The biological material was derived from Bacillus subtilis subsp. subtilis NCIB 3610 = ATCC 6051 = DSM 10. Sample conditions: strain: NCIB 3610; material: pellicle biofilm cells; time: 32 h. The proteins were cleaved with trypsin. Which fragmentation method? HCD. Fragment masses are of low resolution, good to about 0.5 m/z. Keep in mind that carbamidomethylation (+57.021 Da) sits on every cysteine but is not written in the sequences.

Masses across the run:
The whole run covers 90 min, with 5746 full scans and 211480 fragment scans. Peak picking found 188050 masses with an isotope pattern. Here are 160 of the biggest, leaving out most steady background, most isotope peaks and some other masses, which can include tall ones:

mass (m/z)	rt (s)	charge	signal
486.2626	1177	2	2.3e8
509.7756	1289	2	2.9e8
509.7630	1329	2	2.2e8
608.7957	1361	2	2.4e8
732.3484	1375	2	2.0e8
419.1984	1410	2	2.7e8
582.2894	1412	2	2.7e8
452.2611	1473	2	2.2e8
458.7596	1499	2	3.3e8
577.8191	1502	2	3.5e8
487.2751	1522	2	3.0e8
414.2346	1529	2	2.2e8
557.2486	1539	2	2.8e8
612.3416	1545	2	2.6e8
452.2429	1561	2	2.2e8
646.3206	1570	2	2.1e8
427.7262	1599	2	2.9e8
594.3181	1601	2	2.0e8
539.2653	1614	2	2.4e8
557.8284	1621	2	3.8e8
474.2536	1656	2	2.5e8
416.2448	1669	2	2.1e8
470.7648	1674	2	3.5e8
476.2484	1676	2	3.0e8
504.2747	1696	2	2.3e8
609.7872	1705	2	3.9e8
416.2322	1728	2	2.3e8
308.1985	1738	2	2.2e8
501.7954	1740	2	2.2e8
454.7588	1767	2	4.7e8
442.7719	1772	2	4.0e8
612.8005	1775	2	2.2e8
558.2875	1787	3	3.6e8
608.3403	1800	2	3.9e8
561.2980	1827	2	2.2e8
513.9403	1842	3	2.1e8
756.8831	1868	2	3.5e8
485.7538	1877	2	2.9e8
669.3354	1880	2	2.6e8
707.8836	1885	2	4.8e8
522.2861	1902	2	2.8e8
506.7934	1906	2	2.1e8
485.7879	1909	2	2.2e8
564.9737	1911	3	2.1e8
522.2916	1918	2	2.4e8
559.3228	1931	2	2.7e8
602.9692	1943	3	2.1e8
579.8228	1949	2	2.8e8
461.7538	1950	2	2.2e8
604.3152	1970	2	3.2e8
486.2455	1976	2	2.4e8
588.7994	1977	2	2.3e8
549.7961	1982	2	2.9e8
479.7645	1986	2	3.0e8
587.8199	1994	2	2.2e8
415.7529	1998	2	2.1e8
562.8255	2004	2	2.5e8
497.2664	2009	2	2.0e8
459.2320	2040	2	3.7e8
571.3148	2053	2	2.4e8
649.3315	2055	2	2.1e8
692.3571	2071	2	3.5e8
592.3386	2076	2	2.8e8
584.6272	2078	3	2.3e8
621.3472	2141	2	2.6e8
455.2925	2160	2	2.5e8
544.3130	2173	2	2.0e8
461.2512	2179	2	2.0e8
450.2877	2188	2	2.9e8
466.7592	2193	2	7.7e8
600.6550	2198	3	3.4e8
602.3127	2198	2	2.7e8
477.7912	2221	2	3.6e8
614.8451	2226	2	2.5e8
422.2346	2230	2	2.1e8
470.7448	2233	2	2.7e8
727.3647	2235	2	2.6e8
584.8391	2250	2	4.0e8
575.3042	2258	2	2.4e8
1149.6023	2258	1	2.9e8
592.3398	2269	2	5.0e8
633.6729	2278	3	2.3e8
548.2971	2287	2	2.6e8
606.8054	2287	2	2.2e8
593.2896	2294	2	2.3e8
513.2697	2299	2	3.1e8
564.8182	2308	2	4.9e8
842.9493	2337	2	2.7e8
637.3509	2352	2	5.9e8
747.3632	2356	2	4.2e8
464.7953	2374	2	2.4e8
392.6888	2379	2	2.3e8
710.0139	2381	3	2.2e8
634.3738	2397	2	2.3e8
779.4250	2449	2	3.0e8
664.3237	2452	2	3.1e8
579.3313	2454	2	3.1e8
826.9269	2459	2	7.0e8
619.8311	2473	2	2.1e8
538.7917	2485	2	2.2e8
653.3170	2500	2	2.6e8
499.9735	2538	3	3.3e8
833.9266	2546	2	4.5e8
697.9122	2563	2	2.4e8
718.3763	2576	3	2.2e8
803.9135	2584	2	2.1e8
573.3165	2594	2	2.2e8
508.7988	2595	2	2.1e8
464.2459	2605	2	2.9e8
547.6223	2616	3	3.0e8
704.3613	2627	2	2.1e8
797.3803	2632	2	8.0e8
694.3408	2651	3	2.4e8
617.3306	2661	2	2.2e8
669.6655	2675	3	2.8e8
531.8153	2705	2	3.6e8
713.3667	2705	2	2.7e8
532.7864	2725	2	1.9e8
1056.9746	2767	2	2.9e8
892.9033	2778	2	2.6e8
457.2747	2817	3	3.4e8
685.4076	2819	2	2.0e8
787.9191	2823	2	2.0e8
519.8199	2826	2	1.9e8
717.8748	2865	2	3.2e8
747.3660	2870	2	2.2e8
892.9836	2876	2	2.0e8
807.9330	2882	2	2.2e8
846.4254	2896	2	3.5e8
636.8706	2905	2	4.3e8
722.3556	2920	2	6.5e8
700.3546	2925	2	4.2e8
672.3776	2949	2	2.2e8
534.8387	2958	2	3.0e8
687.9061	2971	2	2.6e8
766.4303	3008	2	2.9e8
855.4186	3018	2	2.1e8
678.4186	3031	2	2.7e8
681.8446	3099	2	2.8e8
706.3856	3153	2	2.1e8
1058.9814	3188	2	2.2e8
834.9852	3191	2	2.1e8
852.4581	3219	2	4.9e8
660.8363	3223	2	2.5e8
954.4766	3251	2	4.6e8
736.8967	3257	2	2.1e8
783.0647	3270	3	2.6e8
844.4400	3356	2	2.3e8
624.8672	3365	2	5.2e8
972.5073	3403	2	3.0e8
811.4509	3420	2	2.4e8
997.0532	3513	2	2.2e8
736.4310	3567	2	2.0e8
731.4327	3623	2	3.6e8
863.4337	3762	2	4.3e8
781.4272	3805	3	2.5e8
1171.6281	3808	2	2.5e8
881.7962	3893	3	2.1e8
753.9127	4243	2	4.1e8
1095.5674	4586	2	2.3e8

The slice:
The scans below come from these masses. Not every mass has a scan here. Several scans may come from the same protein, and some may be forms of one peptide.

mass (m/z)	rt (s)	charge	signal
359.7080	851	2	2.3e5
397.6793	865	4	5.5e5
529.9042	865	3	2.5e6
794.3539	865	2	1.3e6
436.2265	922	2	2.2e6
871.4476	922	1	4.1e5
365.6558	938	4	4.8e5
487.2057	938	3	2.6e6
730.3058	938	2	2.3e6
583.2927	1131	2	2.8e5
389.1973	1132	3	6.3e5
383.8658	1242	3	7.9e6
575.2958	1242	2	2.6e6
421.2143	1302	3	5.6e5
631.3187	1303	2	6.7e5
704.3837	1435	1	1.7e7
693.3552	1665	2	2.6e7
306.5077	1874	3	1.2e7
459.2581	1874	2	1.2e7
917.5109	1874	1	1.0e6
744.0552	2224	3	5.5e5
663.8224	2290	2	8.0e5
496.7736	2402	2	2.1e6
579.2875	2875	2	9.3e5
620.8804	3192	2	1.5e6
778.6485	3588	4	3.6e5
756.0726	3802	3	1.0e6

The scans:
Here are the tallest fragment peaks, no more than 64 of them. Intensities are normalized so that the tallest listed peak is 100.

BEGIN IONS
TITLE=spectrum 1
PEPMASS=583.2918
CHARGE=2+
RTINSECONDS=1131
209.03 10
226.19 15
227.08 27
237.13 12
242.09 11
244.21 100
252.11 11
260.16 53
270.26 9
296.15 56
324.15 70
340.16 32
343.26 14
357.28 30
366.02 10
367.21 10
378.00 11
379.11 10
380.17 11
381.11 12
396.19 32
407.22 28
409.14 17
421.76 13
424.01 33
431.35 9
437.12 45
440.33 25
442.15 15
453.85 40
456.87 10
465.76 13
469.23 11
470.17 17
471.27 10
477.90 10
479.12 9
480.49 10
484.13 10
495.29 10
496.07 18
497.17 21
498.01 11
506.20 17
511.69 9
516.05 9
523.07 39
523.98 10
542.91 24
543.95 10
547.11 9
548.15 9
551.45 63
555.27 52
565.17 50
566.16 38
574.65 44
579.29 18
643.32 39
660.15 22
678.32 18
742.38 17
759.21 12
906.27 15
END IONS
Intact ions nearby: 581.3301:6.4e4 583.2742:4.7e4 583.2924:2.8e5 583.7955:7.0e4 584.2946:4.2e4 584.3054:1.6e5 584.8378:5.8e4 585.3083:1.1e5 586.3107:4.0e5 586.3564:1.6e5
Candidates, best first: {"GDNHVHVM(+15.99)IK": "99%"}
Source protein: UPF0111 protein YkaA (ykaA, O34454)
Peak identities:
260.16: y(2)
407.22: y(3)
506.20: y(4)
643.32: y(5)
742.38: y(6)
440.33: y(7)(2+)
424.01: b(4)
523.07: b(5)
660.15: b(6)
759.21: b(7)
906.27: b(8)
453.85: b(8)(2+)
242.09: y(2)-18
574.65: parent-18(2+)
523.98: b(5) isotope

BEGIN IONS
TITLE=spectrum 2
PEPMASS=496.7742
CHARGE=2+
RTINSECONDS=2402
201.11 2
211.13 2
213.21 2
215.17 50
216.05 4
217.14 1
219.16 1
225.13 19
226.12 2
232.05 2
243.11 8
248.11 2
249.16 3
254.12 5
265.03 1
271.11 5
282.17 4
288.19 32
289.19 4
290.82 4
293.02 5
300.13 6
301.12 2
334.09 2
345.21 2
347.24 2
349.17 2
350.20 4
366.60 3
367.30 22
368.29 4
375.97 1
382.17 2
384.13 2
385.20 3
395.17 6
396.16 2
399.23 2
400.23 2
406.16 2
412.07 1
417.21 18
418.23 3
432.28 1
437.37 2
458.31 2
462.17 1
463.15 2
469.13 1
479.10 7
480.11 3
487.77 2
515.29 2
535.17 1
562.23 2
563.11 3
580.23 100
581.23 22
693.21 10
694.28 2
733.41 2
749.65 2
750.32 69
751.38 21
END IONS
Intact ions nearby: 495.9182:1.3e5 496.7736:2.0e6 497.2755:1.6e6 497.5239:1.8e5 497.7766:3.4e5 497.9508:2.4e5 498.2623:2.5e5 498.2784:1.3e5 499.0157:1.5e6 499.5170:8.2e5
Candidates, best first: {"ELGIYELR": "99%"}
Source protein: Bacitracin export ATP-binding protein BceA (bceA, O34697)
Peak identities:
288.19: y(2)
417.21: y(3)
580.23: y(4)
693.21: y(5)
750.32: y(6)
243.11: b(2)
300.13: b(3)
271.11: y(2)-17
399.23: y(3)-18
562.23: y(4)-18
733.41: y(6)-17
225.13: b(2)-18
282.17: b(3)-18
395.17: b(4)-18
215.17: a(2)
385.20: a(4)
487.77: parent-18(2+)
396.16: b(4)-18 isotope
418.23: y(3) isotope
581.23: y(4) isotope
694.28: y(5) isotope
751.38: y(6) isotope

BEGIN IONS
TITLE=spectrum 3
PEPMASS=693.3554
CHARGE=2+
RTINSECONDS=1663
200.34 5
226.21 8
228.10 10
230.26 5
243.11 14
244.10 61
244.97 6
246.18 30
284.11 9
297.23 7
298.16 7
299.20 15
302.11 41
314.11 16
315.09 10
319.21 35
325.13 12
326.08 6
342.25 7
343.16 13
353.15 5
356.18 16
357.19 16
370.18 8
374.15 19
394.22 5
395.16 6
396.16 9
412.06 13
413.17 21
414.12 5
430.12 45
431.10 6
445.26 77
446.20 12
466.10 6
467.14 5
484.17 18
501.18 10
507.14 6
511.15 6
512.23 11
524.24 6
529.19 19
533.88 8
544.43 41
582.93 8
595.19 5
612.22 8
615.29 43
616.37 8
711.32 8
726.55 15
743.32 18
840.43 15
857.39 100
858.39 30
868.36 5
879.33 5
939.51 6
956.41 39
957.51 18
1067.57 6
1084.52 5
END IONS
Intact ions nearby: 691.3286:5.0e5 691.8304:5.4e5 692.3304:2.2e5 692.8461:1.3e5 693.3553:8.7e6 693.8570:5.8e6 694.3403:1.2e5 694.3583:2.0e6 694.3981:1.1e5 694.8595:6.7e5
Candidates, best first: {"DADQVNQAVAQVK": "99%"}
Source protein: Uncharacterized oxidoreductase YoxD (yoxD, P14802)
Peak identities:
246.18: y(2)
374.15: y(3)
445.26: y(4)
544.43: y(5)
615.29: y(6)
743.32: y(7)
857.39: y(8)
956.41: y(9)
1084.52: y(10)
302.11: b(3)
430.12: b(4)
529.19: b(5)
228.10: y(2)-18
356.18: y(3)-18
357.19: y(3)-17
840.43: y(8)-17
939.51: y(9)-17
1067.57: y(10)-17
284.11: b(3)-18
412.06: b(4)-18
413.17: b(4)-17
511.15: b(5)-18
512.23: b(5)-17
501.18: a(5)
414.12: b(4)-17 isotope
431.10: b(4) isotope
446.20: y(4) isotope
616.37: y(6) isotope
858.39: y(8) isotope
957.51: y(9) isotope

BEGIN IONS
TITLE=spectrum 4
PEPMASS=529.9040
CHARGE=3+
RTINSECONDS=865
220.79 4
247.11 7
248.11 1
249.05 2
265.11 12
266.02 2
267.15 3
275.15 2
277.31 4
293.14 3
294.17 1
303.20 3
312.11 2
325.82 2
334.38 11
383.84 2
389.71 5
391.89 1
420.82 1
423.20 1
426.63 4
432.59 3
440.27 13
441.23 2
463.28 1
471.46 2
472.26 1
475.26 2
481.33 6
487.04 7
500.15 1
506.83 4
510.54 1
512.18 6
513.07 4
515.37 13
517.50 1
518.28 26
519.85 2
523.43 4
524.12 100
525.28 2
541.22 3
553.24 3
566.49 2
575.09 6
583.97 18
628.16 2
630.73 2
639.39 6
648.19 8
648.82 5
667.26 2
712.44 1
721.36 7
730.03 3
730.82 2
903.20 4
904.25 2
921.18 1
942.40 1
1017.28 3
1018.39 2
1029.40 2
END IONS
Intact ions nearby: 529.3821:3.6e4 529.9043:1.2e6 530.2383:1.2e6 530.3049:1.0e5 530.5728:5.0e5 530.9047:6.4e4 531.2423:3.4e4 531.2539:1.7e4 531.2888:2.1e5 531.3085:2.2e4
Candidates, best first: {"EYEHSCDNLHRK": "99%"}
Source protein: UPF0111 protein YkaA (ykaA, O34454)
Peak identities:
303.20: y(2)
440.27: y(3)
553.24: y(4)
667.26: y(5)
334.38: y(5)(2+)
515.37: y(8)(2+)
583.97: y(9)(2+)
730.03: y(11)(2+)
293.14: b(2)
518.28: b(8)(2+)
275.15: b(2)-18
541.22: b(4)-18
628.16: b(5)-18
265.11: a(2)
524.12: parent-18(3+)
441.23: y(3) isotope

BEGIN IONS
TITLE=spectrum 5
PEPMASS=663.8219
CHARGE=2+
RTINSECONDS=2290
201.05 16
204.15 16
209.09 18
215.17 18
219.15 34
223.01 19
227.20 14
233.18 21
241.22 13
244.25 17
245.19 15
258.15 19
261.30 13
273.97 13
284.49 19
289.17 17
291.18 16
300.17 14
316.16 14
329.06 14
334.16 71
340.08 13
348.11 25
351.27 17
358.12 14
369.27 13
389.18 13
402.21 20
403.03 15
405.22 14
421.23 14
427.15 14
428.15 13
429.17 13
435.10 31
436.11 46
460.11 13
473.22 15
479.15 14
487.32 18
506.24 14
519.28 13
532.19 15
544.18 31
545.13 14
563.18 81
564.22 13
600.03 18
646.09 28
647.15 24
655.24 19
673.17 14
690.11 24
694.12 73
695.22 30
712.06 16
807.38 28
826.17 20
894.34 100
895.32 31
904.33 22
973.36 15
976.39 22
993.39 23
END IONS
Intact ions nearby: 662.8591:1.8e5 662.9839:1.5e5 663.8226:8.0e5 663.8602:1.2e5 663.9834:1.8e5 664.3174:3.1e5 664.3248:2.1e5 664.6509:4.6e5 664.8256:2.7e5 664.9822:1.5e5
Candidates, best first: {"GEFVSIMGASGSGK": "99%"}
Source protein: Bacitracin export ATP-binding protein BceA (bceA, O34697)
Peak identities:
204.15: y(2)
291.18: y(3)
348.11: y(4)
435.10: y(5)
506.24: y(6)
563.18: y(7)
694.12: y(8)
807.38: y(9)
894.34: y(10)
993.39: y(11)
334.16: b(3)
976.39: y(11)-17
405.22: a(4)
564.22: y(7) isotope
695.22: y(8) isotope
895.32: y(10) isotope

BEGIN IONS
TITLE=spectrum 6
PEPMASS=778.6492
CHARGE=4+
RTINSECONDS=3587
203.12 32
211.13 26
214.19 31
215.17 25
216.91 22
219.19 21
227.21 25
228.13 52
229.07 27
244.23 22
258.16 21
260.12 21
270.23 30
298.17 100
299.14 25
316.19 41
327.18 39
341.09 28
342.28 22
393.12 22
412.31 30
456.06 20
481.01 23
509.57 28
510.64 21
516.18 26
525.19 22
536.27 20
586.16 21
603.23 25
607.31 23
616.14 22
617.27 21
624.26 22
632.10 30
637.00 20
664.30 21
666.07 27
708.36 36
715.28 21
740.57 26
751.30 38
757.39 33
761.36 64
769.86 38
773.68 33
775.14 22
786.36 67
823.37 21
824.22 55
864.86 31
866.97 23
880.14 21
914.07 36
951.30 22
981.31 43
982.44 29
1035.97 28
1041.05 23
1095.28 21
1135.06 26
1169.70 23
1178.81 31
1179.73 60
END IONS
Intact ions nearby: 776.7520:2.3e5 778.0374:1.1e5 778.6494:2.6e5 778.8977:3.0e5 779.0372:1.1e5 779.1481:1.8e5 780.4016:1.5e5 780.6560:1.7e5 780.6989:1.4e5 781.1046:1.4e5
Candidates, best first: {"TTLLNVLSSIDQVSHGTIHINGNDMTAMK with an M+1 precursor": "70%", "TTLLNVLSSIDQVSHGTIHIN(+0.98)GNDMTAMK": "15%", "something else": "15%"}
A deamidated peptide is hard to tell from a heavier isotope of the unmodified one.
Source protein: Bacitracin export ATP-binding protein BceA (bceA, O34697)
Peak identities (best match):
981.31: y(9)
1135.06: y(21)(2+)
757.39: y(21)(3+)
1178.81: y(22)(2+)
786.36: y(22)(3+)
203.12: b(2)
316.19: b(3)
260.12: y(2)-18
298.17: b(3)-18
982.44: y(9) isotope

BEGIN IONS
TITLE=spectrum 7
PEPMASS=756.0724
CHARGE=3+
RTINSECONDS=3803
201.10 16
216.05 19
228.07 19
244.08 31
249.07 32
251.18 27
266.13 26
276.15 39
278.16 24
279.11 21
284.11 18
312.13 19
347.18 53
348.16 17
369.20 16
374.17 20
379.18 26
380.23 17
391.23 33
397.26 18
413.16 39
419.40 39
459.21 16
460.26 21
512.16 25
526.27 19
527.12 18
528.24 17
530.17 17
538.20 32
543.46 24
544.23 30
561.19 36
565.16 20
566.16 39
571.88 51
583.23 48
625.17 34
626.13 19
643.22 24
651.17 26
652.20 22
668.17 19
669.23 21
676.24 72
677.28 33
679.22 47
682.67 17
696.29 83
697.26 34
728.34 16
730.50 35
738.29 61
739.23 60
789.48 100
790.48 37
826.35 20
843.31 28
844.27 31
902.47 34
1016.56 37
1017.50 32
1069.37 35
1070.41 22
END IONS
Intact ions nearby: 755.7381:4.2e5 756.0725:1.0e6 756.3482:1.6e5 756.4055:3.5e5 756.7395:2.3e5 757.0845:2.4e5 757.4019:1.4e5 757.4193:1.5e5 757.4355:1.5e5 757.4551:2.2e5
Candidates, best first: {"QHLGFIFQDYNLLDTLTVK with an M+1 precursor": "98%"}
Source protein: Bacitracin export ATP-binding protein BceA (bceA, O34697)
Peak identities:
347.18: y(3)
460.26: y(4)
561.19: y(5)
676.24: y(6)
789.48: y(7)
902.47: y(8)
1016.56: y(9)
1069.37: y(18)(2+)
266.13: b(2)
379.18: b(3)
583.23: b(5)
696.29: b(6)
843.31: b(7)
625.17: b(10)(2+)
682.67: b(11)(2+)
228.07: y(2)-18
249.07: b(2)-17
565.16: b(5)-18
566.16: b(5)-17
826.35: b(7)-17
544.23: y(5)-17 or b(9)(2+)
677.28: y(6) isotope
697.26: b(6) isotope
790.48: y(7) isotope

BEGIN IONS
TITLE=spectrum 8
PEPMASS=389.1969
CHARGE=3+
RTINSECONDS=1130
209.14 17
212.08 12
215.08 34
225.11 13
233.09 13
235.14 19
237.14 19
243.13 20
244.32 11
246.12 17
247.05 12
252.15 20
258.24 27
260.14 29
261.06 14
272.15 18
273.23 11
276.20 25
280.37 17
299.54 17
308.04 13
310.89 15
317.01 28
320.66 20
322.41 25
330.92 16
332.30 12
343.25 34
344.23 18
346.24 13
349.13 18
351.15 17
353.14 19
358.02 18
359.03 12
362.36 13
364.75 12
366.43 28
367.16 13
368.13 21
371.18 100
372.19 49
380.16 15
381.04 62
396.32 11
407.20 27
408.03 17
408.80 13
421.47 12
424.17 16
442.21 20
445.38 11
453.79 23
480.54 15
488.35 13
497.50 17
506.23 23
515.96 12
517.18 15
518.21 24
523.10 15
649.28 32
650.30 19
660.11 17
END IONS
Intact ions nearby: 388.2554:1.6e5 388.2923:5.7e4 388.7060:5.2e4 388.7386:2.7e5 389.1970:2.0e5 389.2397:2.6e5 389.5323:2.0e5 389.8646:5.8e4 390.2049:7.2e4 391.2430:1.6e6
Same neutral mass as scan 1, at another charge and at about the same time. The peaks in common include scan 1's b(4), b(5), b(6), b(8)(2+), y(2), y(3) and y(4).
Candidates, best first: {"GDNHVHVM(+15.99)IK": "98%"}
Source protein: UPF0111 protein YkaA (ykaA, O34454)
Peak identities:
260.14: y(2)
407.20: y(3)
506.23: y(4)
497.50: y(8)(2+)
424.17: b(4)
523.10: b(5)
660.11: b(6)
380.16: b(7)(2+)
453.79: b(8)(2+)

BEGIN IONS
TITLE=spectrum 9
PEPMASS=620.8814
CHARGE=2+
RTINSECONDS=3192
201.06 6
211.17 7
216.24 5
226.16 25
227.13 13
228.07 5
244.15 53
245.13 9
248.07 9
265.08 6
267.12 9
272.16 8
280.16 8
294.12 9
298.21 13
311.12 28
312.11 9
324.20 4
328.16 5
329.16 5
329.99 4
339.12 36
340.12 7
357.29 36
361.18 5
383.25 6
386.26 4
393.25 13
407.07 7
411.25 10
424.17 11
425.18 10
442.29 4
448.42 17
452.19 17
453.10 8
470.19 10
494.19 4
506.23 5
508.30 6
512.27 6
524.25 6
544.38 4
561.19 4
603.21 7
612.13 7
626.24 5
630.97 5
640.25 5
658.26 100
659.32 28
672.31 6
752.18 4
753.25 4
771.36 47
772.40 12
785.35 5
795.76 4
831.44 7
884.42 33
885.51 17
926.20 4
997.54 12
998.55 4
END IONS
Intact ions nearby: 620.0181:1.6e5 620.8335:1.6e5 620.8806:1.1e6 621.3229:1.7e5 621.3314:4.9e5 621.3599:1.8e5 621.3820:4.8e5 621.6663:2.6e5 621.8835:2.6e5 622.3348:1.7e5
Candidates, best first: {"ENILLPLSITK": "99%"}
Source protein: Bacitracin export ATP-binding protein BceA (bceA, O34697)
Peak identities:
248.07: y(2)
361.18: y(3)
448.42: y(4)
561.19: y(5)
658.26: y(6)
771.36: y(7)
386.26: y(7)(2+)
884.42: y(8)
997.54: y(9)
244.15: b(2)
357.29: b(3)
470.19: b(4)
640.25: y(6)-18
226.16: b(2)-18
339.12: b(3)-18
452.19: b(4)-18
442.29: a(4)
659.32: y(6) isotope
772.40: y(7) isotope
885.51: y(8) isotope
998.55: y(9) isotope

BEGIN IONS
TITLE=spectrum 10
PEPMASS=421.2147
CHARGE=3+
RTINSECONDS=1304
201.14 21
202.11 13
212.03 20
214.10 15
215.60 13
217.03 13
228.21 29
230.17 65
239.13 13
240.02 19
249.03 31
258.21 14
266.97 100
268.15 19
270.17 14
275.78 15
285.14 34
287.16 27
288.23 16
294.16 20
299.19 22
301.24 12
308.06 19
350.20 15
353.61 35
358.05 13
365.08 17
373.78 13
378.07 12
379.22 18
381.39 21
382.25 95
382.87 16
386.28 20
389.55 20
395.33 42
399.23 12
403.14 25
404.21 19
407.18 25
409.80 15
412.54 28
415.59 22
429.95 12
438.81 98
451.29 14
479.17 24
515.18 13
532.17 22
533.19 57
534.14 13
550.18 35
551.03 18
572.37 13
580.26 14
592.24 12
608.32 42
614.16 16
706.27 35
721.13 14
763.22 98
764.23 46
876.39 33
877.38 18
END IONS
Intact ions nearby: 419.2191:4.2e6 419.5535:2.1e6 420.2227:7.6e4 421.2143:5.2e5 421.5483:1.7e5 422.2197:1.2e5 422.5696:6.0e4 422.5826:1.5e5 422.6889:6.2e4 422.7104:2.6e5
Candidates, best first: {"TQGVLGGVQHEH": "99%"}
Source protein: Bacitracin export ATP-binding protein BceA (bceA, O34697)
Peak identities:
285.14: y(2)
550.18: y(4)
275.78: y(4)(2+)
706.27: y(6)
353.61: y(6)(2+)
763.22: y(7)
382.25: y(7)(2+)
876.39: y(8)
438.81: y(8)(2+)
230.17: b(2)
287.16: b(3)
386.28: b(4)
532.17: y(4)-18
212.03: b(2)-18 or y(3)(2+)
764.23: y(7) isotope
877.38: y(8) isotope

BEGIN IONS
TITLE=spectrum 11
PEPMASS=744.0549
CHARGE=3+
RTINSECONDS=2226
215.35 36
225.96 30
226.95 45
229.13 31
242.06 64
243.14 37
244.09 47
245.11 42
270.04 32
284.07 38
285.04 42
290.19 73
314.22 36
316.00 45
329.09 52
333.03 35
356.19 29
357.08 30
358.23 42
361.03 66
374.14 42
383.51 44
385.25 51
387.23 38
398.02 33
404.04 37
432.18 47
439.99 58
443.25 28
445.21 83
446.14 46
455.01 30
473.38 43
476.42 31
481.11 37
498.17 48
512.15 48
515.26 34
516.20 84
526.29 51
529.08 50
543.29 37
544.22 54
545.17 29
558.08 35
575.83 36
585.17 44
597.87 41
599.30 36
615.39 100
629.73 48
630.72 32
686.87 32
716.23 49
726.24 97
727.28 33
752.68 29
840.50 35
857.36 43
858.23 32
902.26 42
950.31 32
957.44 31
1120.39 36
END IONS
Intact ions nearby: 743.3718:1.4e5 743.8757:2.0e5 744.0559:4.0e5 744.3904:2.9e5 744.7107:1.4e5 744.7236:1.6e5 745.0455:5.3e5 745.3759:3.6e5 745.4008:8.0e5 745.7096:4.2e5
Against scan 3, the neutral mass is about 844.45 Da heavier. Shared peaks include scan 3's y(3), y(4), y(5), y(6) and y(8).
Candidates, best first: {"AAFAAADVKDADQVNQAVAQVK": "99%"}
Source protein: Uncharacterized oxidoreductase YoxD (yoxD, P14802)
Peak identities:
374.14: y(3)
445.21: y(4)
544.22: y(5)
615.39: y(6)
857.36: y(8)
290.19: b(3)
361.03: b(4)
432.18: b(5)
516.20: b(11)(2+)
356.19: y(3)-18
526.29: y(5)-18

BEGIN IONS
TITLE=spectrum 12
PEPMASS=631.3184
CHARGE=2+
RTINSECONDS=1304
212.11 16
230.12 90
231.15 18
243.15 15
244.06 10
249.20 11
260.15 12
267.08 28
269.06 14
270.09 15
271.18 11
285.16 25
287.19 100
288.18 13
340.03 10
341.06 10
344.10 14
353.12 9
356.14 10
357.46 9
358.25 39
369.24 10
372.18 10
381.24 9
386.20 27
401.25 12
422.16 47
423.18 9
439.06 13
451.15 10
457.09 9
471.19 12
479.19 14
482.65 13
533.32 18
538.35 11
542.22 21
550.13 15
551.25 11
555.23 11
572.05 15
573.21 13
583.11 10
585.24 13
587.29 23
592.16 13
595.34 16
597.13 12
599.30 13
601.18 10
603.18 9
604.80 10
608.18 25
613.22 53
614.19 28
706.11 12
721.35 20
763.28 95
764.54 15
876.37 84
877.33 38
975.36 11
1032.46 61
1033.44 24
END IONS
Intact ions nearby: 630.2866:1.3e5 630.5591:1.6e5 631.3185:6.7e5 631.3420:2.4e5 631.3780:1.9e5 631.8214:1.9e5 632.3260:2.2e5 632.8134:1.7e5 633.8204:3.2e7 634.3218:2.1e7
The same neutral mass as scan 10, in a different charge state and at about the same time. Shared peaks include that scan's b(2), b(3), b(4), y(2), y(4), y(7) and y(8).
Candidates, best first: {"TQGVLGGVQHEH": "99%"}
Source protein: Bacitracin export ATP-binding protein BceA (bceA, O34697)
Peak identities:
285.16: y(2)
422.16: y(3)
550.13: y(4)
763.28: y(7)
876.37: y(8)
975.36: y(9)
1032.46: y(10)
230.12: b(2)
287.19: b(3)
386.20: b(4)
613.22: b(7)
267.08: y(2)-18
212.11: b(2)-18
269.06: b(3)-18
270.09: b(3)-17
369.24: b(4)-17
538.35: b(6)-18
595.34: b(7)-18
358.25: a(4)
471.19: a(5)
423.18: y(3) isotope
614.19: b(7) isotope
877.33: y(8) isotope
1033.44: y(10) isotope

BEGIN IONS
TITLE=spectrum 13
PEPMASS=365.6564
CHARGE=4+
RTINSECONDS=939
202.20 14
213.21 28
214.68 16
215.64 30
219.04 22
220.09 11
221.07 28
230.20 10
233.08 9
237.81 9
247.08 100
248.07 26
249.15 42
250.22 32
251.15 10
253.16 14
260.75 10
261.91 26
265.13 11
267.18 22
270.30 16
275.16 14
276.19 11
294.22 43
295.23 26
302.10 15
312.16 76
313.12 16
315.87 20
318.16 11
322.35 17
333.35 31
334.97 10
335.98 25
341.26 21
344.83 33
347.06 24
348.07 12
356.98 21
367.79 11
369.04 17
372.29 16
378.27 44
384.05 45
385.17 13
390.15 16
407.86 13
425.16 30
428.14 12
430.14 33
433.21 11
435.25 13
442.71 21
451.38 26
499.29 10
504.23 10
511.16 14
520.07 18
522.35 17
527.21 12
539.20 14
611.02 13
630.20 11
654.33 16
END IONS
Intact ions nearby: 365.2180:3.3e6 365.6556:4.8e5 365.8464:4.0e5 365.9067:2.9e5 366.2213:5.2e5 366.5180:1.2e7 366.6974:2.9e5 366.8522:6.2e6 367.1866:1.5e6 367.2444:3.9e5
Against scan 4, this peptide measures about 128.09 Da lighter. Shifted by that mass, divided by the ion's charge: that scan's y(3) to 312.16 (y(2) here), y(4) to 425.16 (y(3) here), y(5) to 539.20 (y(4) here), y(8)(2+) to 451.38 (y(7)(2+) here).
Candidates, best first: {"EYEHSCDNLHR": "99%"}
Source protein: UPF0111 protein YkaA (ykaA, O34454)
Peak identities:
312.16: y(2)
425.16: y(3)
539.20: y(4)
654.33: y(5)
407.86: y(6)(2+)
451.38: y(7)(2+)
294.22: y(2)-18
265.13: a(2)

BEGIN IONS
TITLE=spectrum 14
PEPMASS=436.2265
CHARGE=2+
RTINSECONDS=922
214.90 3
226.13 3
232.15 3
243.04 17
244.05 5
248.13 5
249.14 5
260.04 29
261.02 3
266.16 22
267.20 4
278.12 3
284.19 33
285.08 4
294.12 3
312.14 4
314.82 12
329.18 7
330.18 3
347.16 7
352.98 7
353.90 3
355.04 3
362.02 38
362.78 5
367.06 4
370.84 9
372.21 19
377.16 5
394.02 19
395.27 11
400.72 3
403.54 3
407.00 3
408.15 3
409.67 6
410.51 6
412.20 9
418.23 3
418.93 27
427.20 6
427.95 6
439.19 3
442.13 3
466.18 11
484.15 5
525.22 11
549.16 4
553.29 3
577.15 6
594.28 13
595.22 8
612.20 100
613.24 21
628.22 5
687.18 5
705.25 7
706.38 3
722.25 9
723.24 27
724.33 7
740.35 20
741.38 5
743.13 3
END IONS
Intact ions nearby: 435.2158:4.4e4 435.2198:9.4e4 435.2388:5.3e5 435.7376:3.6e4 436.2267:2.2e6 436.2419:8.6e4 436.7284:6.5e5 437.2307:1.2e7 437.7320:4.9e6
Candidates, best first: {"MQSLQHK": "99%"}
Source protein: Uncharacterized oxidoreductase YoxD (yoxD, P14802)
Peak identities:
284.19: y(2)
412.20: y(3)
525.22: y(4)
612.20: y(5)
740.35: y(6)
370.84: y(6)(2+)
260.04: b(2)
347.16: b(3)
266.16: y(2)-18
594.28: y(5)-18
243.04: b(2)-17
442.13: b(4)-18
232.15: a(2)
613.24: y(5) isotope
741.38: y(6) isotope

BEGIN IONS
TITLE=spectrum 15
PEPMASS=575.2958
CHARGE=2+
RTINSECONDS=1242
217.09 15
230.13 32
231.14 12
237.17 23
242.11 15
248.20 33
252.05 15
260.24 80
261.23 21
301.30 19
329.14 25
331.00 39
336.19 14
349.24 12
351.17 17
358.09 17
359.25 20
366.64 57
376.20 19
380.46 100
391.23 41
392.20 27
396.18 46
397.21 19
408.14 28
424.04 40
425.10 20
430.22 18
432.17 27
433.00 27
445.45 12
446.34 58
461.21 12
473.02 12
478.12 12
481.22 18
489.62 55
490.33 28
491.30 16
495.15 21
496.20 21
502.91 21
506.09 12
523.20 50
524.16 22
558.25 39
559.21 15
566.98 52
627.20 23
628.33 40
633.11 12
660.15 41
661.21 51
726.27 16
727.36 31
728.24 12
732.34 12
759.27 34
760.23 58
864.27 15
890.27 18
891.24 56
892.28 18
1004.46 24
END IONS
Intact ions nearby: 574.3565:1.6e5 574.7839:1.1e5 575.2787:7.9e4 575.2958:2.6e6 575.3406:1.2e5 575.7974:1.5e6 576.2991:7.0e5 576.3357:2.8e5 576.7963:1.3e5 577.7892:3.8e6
Compared with scan 8, the neutral mass is about 15.99 Da lighter. Shared peaks include scan 8's b(4), b(5), b(6) and y(2). Moved by the same mass, divided by the ion's charge: scan 8's y(3) to 391.23, y(4) to 490.33, y(8)(2+) to 489.62.
Candidates, best first: {"GDNHVHVMIK": "99%"}
Source protein: UPF0111 protein YkaA (ykaA, O34454)
Peak identities:
260.24: y(2)
391.23: y(3)
490.33: y(4)
627.20: y(5)
726.27: y(6)
489.62: y(8)(2+)
424.04: b(4)
523.20: b(5)
660.15: b(6)
759.27: b(7)
890.27: b(8)
242.11: y(2)-18
506.09: b(5)-17
524.16: b(5) isotope

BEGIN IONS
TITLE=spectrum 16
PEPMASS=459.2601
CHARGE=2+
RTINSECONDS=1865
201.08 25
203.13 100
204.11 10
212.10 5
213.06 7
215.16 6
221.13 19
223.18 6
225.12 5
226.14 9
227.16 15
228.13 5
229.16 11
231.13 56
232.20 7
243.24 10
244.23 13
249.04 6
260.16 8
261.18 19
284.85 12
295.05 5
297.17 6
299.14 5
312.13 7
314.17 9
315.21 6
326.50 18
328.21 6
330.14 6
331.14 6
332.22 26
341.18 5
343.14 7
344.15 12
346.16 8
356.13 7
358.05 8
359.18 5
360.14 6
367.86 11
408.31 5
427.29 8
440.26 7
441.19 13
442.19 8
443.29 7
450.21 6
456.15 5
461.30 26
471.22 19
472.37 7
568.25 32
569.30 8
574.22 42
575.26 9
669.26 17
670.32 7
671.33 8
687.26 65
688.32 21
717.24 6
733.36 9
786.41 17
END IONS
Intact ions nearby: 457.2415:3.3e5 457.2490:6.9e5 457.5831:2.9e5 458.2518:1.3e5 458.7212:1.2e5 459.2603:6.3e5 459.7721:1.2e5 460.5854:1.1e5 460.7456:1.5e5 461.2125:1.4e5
Candidates, best first: {"MVILEANK": "99%"}
Source protein: Bacitracin export ATP-binding protein BceA (bceA, O34697)
Peak identities:
261.18: y(2)
332.22: y(3)
461.30: y(4)
574.22: y(5)
687.26: y(6)
786.41: y(7)
231.13: b(2)
344.15: b(3)
314.17: y(3)-18
213.06: b(2)-18
568.25: b(5)-18
203.13: a(2)
569.30: b(5)-18 isotope
575.26: y(5) isotope
688.32: y(6) isotope

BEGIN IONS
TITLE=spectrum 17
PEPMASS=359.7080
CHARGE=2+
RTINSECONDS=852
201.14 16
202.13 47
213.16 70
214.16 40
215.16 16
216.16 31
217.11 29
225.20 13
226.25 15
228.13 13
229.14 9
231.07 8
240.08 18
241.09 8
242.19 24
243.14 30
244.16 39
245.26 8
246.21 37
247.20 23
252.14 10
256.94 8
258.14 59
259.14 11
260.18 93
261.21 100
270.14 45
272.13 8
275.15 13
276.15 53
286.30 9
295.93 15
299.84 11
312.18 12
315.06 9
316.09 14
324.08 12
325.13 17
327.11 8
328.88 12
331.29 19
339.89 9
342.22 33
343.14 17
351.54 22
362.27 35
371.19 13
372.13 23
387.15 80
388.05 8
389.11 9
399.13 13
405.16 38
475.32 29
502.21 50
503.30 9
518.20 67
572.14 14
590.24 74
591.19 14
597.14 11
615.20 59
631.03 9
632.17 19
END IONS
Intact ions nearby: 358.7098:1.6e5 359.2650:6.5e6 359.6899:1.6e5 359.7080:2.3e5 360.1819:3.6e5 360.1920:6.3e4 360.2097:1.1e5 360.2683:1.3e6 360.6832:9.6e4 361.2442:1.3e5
Candidates, best first: no reliable match

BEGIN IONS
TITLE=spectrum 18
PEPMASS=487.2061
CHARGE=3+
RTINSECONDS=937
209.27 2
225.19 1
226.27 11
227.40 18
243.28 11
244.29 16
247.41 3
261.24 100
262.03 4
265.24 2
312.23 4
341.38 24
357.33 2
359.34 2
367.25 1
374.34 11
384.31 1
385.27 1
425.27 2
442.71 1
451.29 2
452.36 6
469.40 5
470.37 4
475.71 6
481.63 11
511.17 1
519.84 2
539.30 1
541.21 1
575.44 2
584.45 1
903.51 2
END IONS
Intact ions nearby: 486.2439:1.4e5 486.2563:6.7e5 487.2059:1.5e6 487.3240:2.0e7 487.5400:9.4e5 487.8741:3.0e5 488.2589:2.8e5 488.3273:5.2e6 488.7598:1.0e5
Candidates, best first: {"EYEHSCDNLHR": "90%"}
Source protein: UPF0111 protein YkaA (ykaA, O34454)
Peak identities:
312.23: y(2)
519.84: y(8)(2+)
452.36: b(7)-18(2+)
481.63: parent-18(3+)

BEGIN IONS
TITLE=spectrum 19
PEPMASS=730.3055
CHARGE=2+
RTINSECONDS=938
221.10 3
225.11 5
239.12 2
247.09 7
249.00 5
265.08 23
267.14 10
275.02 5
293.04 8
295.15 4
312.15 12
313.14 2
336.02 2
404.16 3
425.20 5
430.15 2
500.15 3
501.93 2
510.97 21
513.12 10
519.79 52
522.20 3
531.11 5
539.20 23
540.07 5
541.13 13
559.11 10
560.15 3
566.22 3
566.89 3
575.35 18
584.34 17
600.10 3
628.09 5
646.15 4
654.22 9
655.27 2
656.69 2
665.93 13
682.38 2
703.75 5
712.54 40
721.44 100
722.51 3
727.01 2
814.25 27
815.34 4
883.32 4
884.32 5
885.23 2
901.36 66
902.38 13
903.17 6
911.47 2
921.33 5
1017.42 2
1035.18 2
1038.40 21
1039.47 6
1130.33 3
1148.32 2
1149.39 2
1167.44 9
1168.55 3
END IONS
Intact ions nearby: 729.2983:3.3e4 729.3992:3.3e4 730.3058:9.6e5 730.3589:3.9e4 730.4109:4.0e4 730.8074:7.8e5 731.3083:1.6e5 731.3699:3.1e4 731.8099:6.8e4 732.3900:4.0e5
Same neutral mass as scan 13, in a different charge state and at about the same time. Recurring here: scan 13's y(2), y(3), y(4) and y(5).
Candidates, best first: {"EYEHSCDNLHR": "99%"}
Source protein: UPF0111 protein YkaA (ykaA, O34454)
Peak identities:
312.15: y(2)
425.20: y(3)
539.20: y(4)
654.22: y(5)
814.25: y(6)
901.36: y(7)
1038.40: y(8)
519.79: y(8)(2+)
1167.44: y(9)
584.34: y(9)(2+)
665.93: y(10)(2+)
293.04: b(2)
559.11: b(4)
646.15: b(5)
921.33: b(7)
1148.32: b(9)
295.15: y(2)-17
522.20: y(4)-17
883.32: y(7)-18
884.32: y(7)-17
1149.39: y(9)-18
575.35: y(9)-18(2+)
275.02: b(2)-18
404.16: b(3)-18
541.13: b(4)-18
628.09: b(5)-18
1017.42: b(8)-18
1130.33: b(9)-18
265.08: a(2)
531.11: a(4)
721.44: parent-18(2+)
540.07: y(4) isotope
560.15: b(4) isotope
655.27: y(5) isotope
815.34: y(6) isotope
885.23: y(7)-17 isotope
902.38: y(7) isotope
1039.47: y(8) isotope
1168.55: y(9) isotope

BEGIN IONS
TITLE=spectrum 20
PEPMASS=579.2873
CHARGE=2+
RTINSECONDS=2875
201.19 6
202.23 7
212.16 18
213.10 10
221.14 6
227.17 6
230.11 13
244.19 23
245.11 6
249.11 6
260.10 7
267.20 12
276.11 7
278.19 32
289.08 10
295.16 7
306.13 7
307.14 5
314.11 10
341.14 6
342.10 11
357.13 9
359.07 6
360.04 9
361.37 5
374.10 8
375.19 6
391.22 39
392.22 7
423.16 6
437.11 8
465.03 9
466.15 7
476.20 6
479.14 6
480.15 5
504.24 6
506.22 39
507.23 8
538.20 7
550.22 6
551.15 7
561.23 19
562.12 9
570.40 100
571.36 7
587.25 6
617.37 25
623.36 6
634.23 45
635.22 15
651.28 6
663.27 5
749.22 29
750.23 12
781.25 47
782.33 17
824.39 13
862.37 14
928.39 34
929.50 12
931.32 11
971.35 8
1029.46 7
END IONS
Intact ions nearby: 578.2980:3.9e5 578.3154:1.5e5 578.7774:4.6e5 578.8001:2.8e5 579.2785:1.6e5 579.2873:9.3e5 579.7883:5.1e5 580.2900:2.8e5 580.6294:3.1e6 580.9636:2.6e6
Candidates, best first: {"QTFFQDIMK": "99%"}
Source protein: Bacitracin export ATP-binding protein BceA (bceA, O34697)
Peak identities:
278.19: y(2)
391.22: y(3)
506.22: y(4)
634.23: y(5)
781.25: y(6)
928.39: y(7)
465.03: y(7)(2+)
1029.46: y(8)
230.11: b(2)
260.10: y(2)-18
374.10: y(3)-17
212.16: b(2)-18
359.07: b(3)-18
360.04: b(3)-17
749.22: b(6)-18
862.37: b(7)-18
570.40: parent-18(2+)
392.22: y(3) isotope
782.33: y(6) isotope
929.50: y(7) isotope

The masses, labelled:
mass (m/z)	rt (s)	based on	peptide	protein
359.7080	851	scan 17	unknown	-
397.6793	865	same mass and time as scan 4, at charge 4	EYEHSCDNLHRK	ykaA
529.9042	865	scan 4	EYEHSCDNLHRK	ykaA
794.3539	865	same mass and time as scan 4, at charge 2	EYEHSCDNLHRK	ykaA
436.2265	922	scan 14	MQSLQHK	yoxD
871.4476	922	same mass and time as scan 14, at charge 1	MQSLQHK	yoxD
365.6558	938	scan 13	EYEHSCDNLHR	ykaA
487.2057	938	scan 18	EYEHSCDNLHR	ykaA
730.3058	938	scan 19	EYEHSCDNLHR	ykaA
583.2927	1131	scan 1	GDNHVHVM(+15.99)IK	ykaA
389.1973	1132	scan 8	GDNHVHVM(+15.99)IK	ykaA
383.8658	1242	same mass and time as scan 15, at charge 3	GDNHVHVMIK	ykaA
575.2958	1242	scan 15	GDNHVHVMIK	ykaA
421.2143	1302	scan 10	TQGVLGGVQHEH	bceA
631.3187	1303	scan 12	TQGVLGGVQHEH	bceA
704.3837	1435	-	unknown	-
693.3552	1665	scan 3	DADQVNQAVAQVK	yoxD
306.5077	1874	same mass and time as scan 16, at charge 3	MVILEANK	bceA
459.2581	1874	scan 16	MVILEANK	bceA
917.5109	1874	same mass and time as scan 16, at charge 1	MVILEANK	bceA
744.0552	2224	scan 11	AAFAAADVKDADQVNQAVAQVK	yoxD
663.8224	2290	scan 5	GEFVSIMGASGSGK	bceA
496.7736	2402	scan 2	ELGIYELR	bceA
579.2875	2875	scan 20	QTFFQDIMK	bceA
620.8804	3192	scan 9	ENILLPLSITK	bceA
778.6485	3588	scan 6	TTLLNVLSSIDQVSHGTIHINGNDMTAMK with an M+1 precursor (uncertain)	bceA
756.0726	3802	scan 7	QHLGFIFQDYNLLDTLTVK with an M+1 precursor	bceA

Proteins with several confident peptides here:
- Scans 1, 4, 8, 13, 15, 18 and 19: 3 peptides of UPF0111 protein YkaA (ykaA, O34454). These scans cover residues 52-61 and 147-158 of its 205 residues.
- Scans 2, 5, 6, 7, 9, 10, 12, 16 and 20: 8 peptides of Bacitracin export ATP-binding protein BceA (bceA, O34697). These scans cover residues 1-8, 33-75, 85-114, 130-137 and 233-253 of its 253 residues.
- Scans 3, 11 and 14: 3 peptides of Uncharacterized oxidoreductase YoxD (yoxD, P14802). These scans cover residues 1-7 and 57-78 of its 238 residues.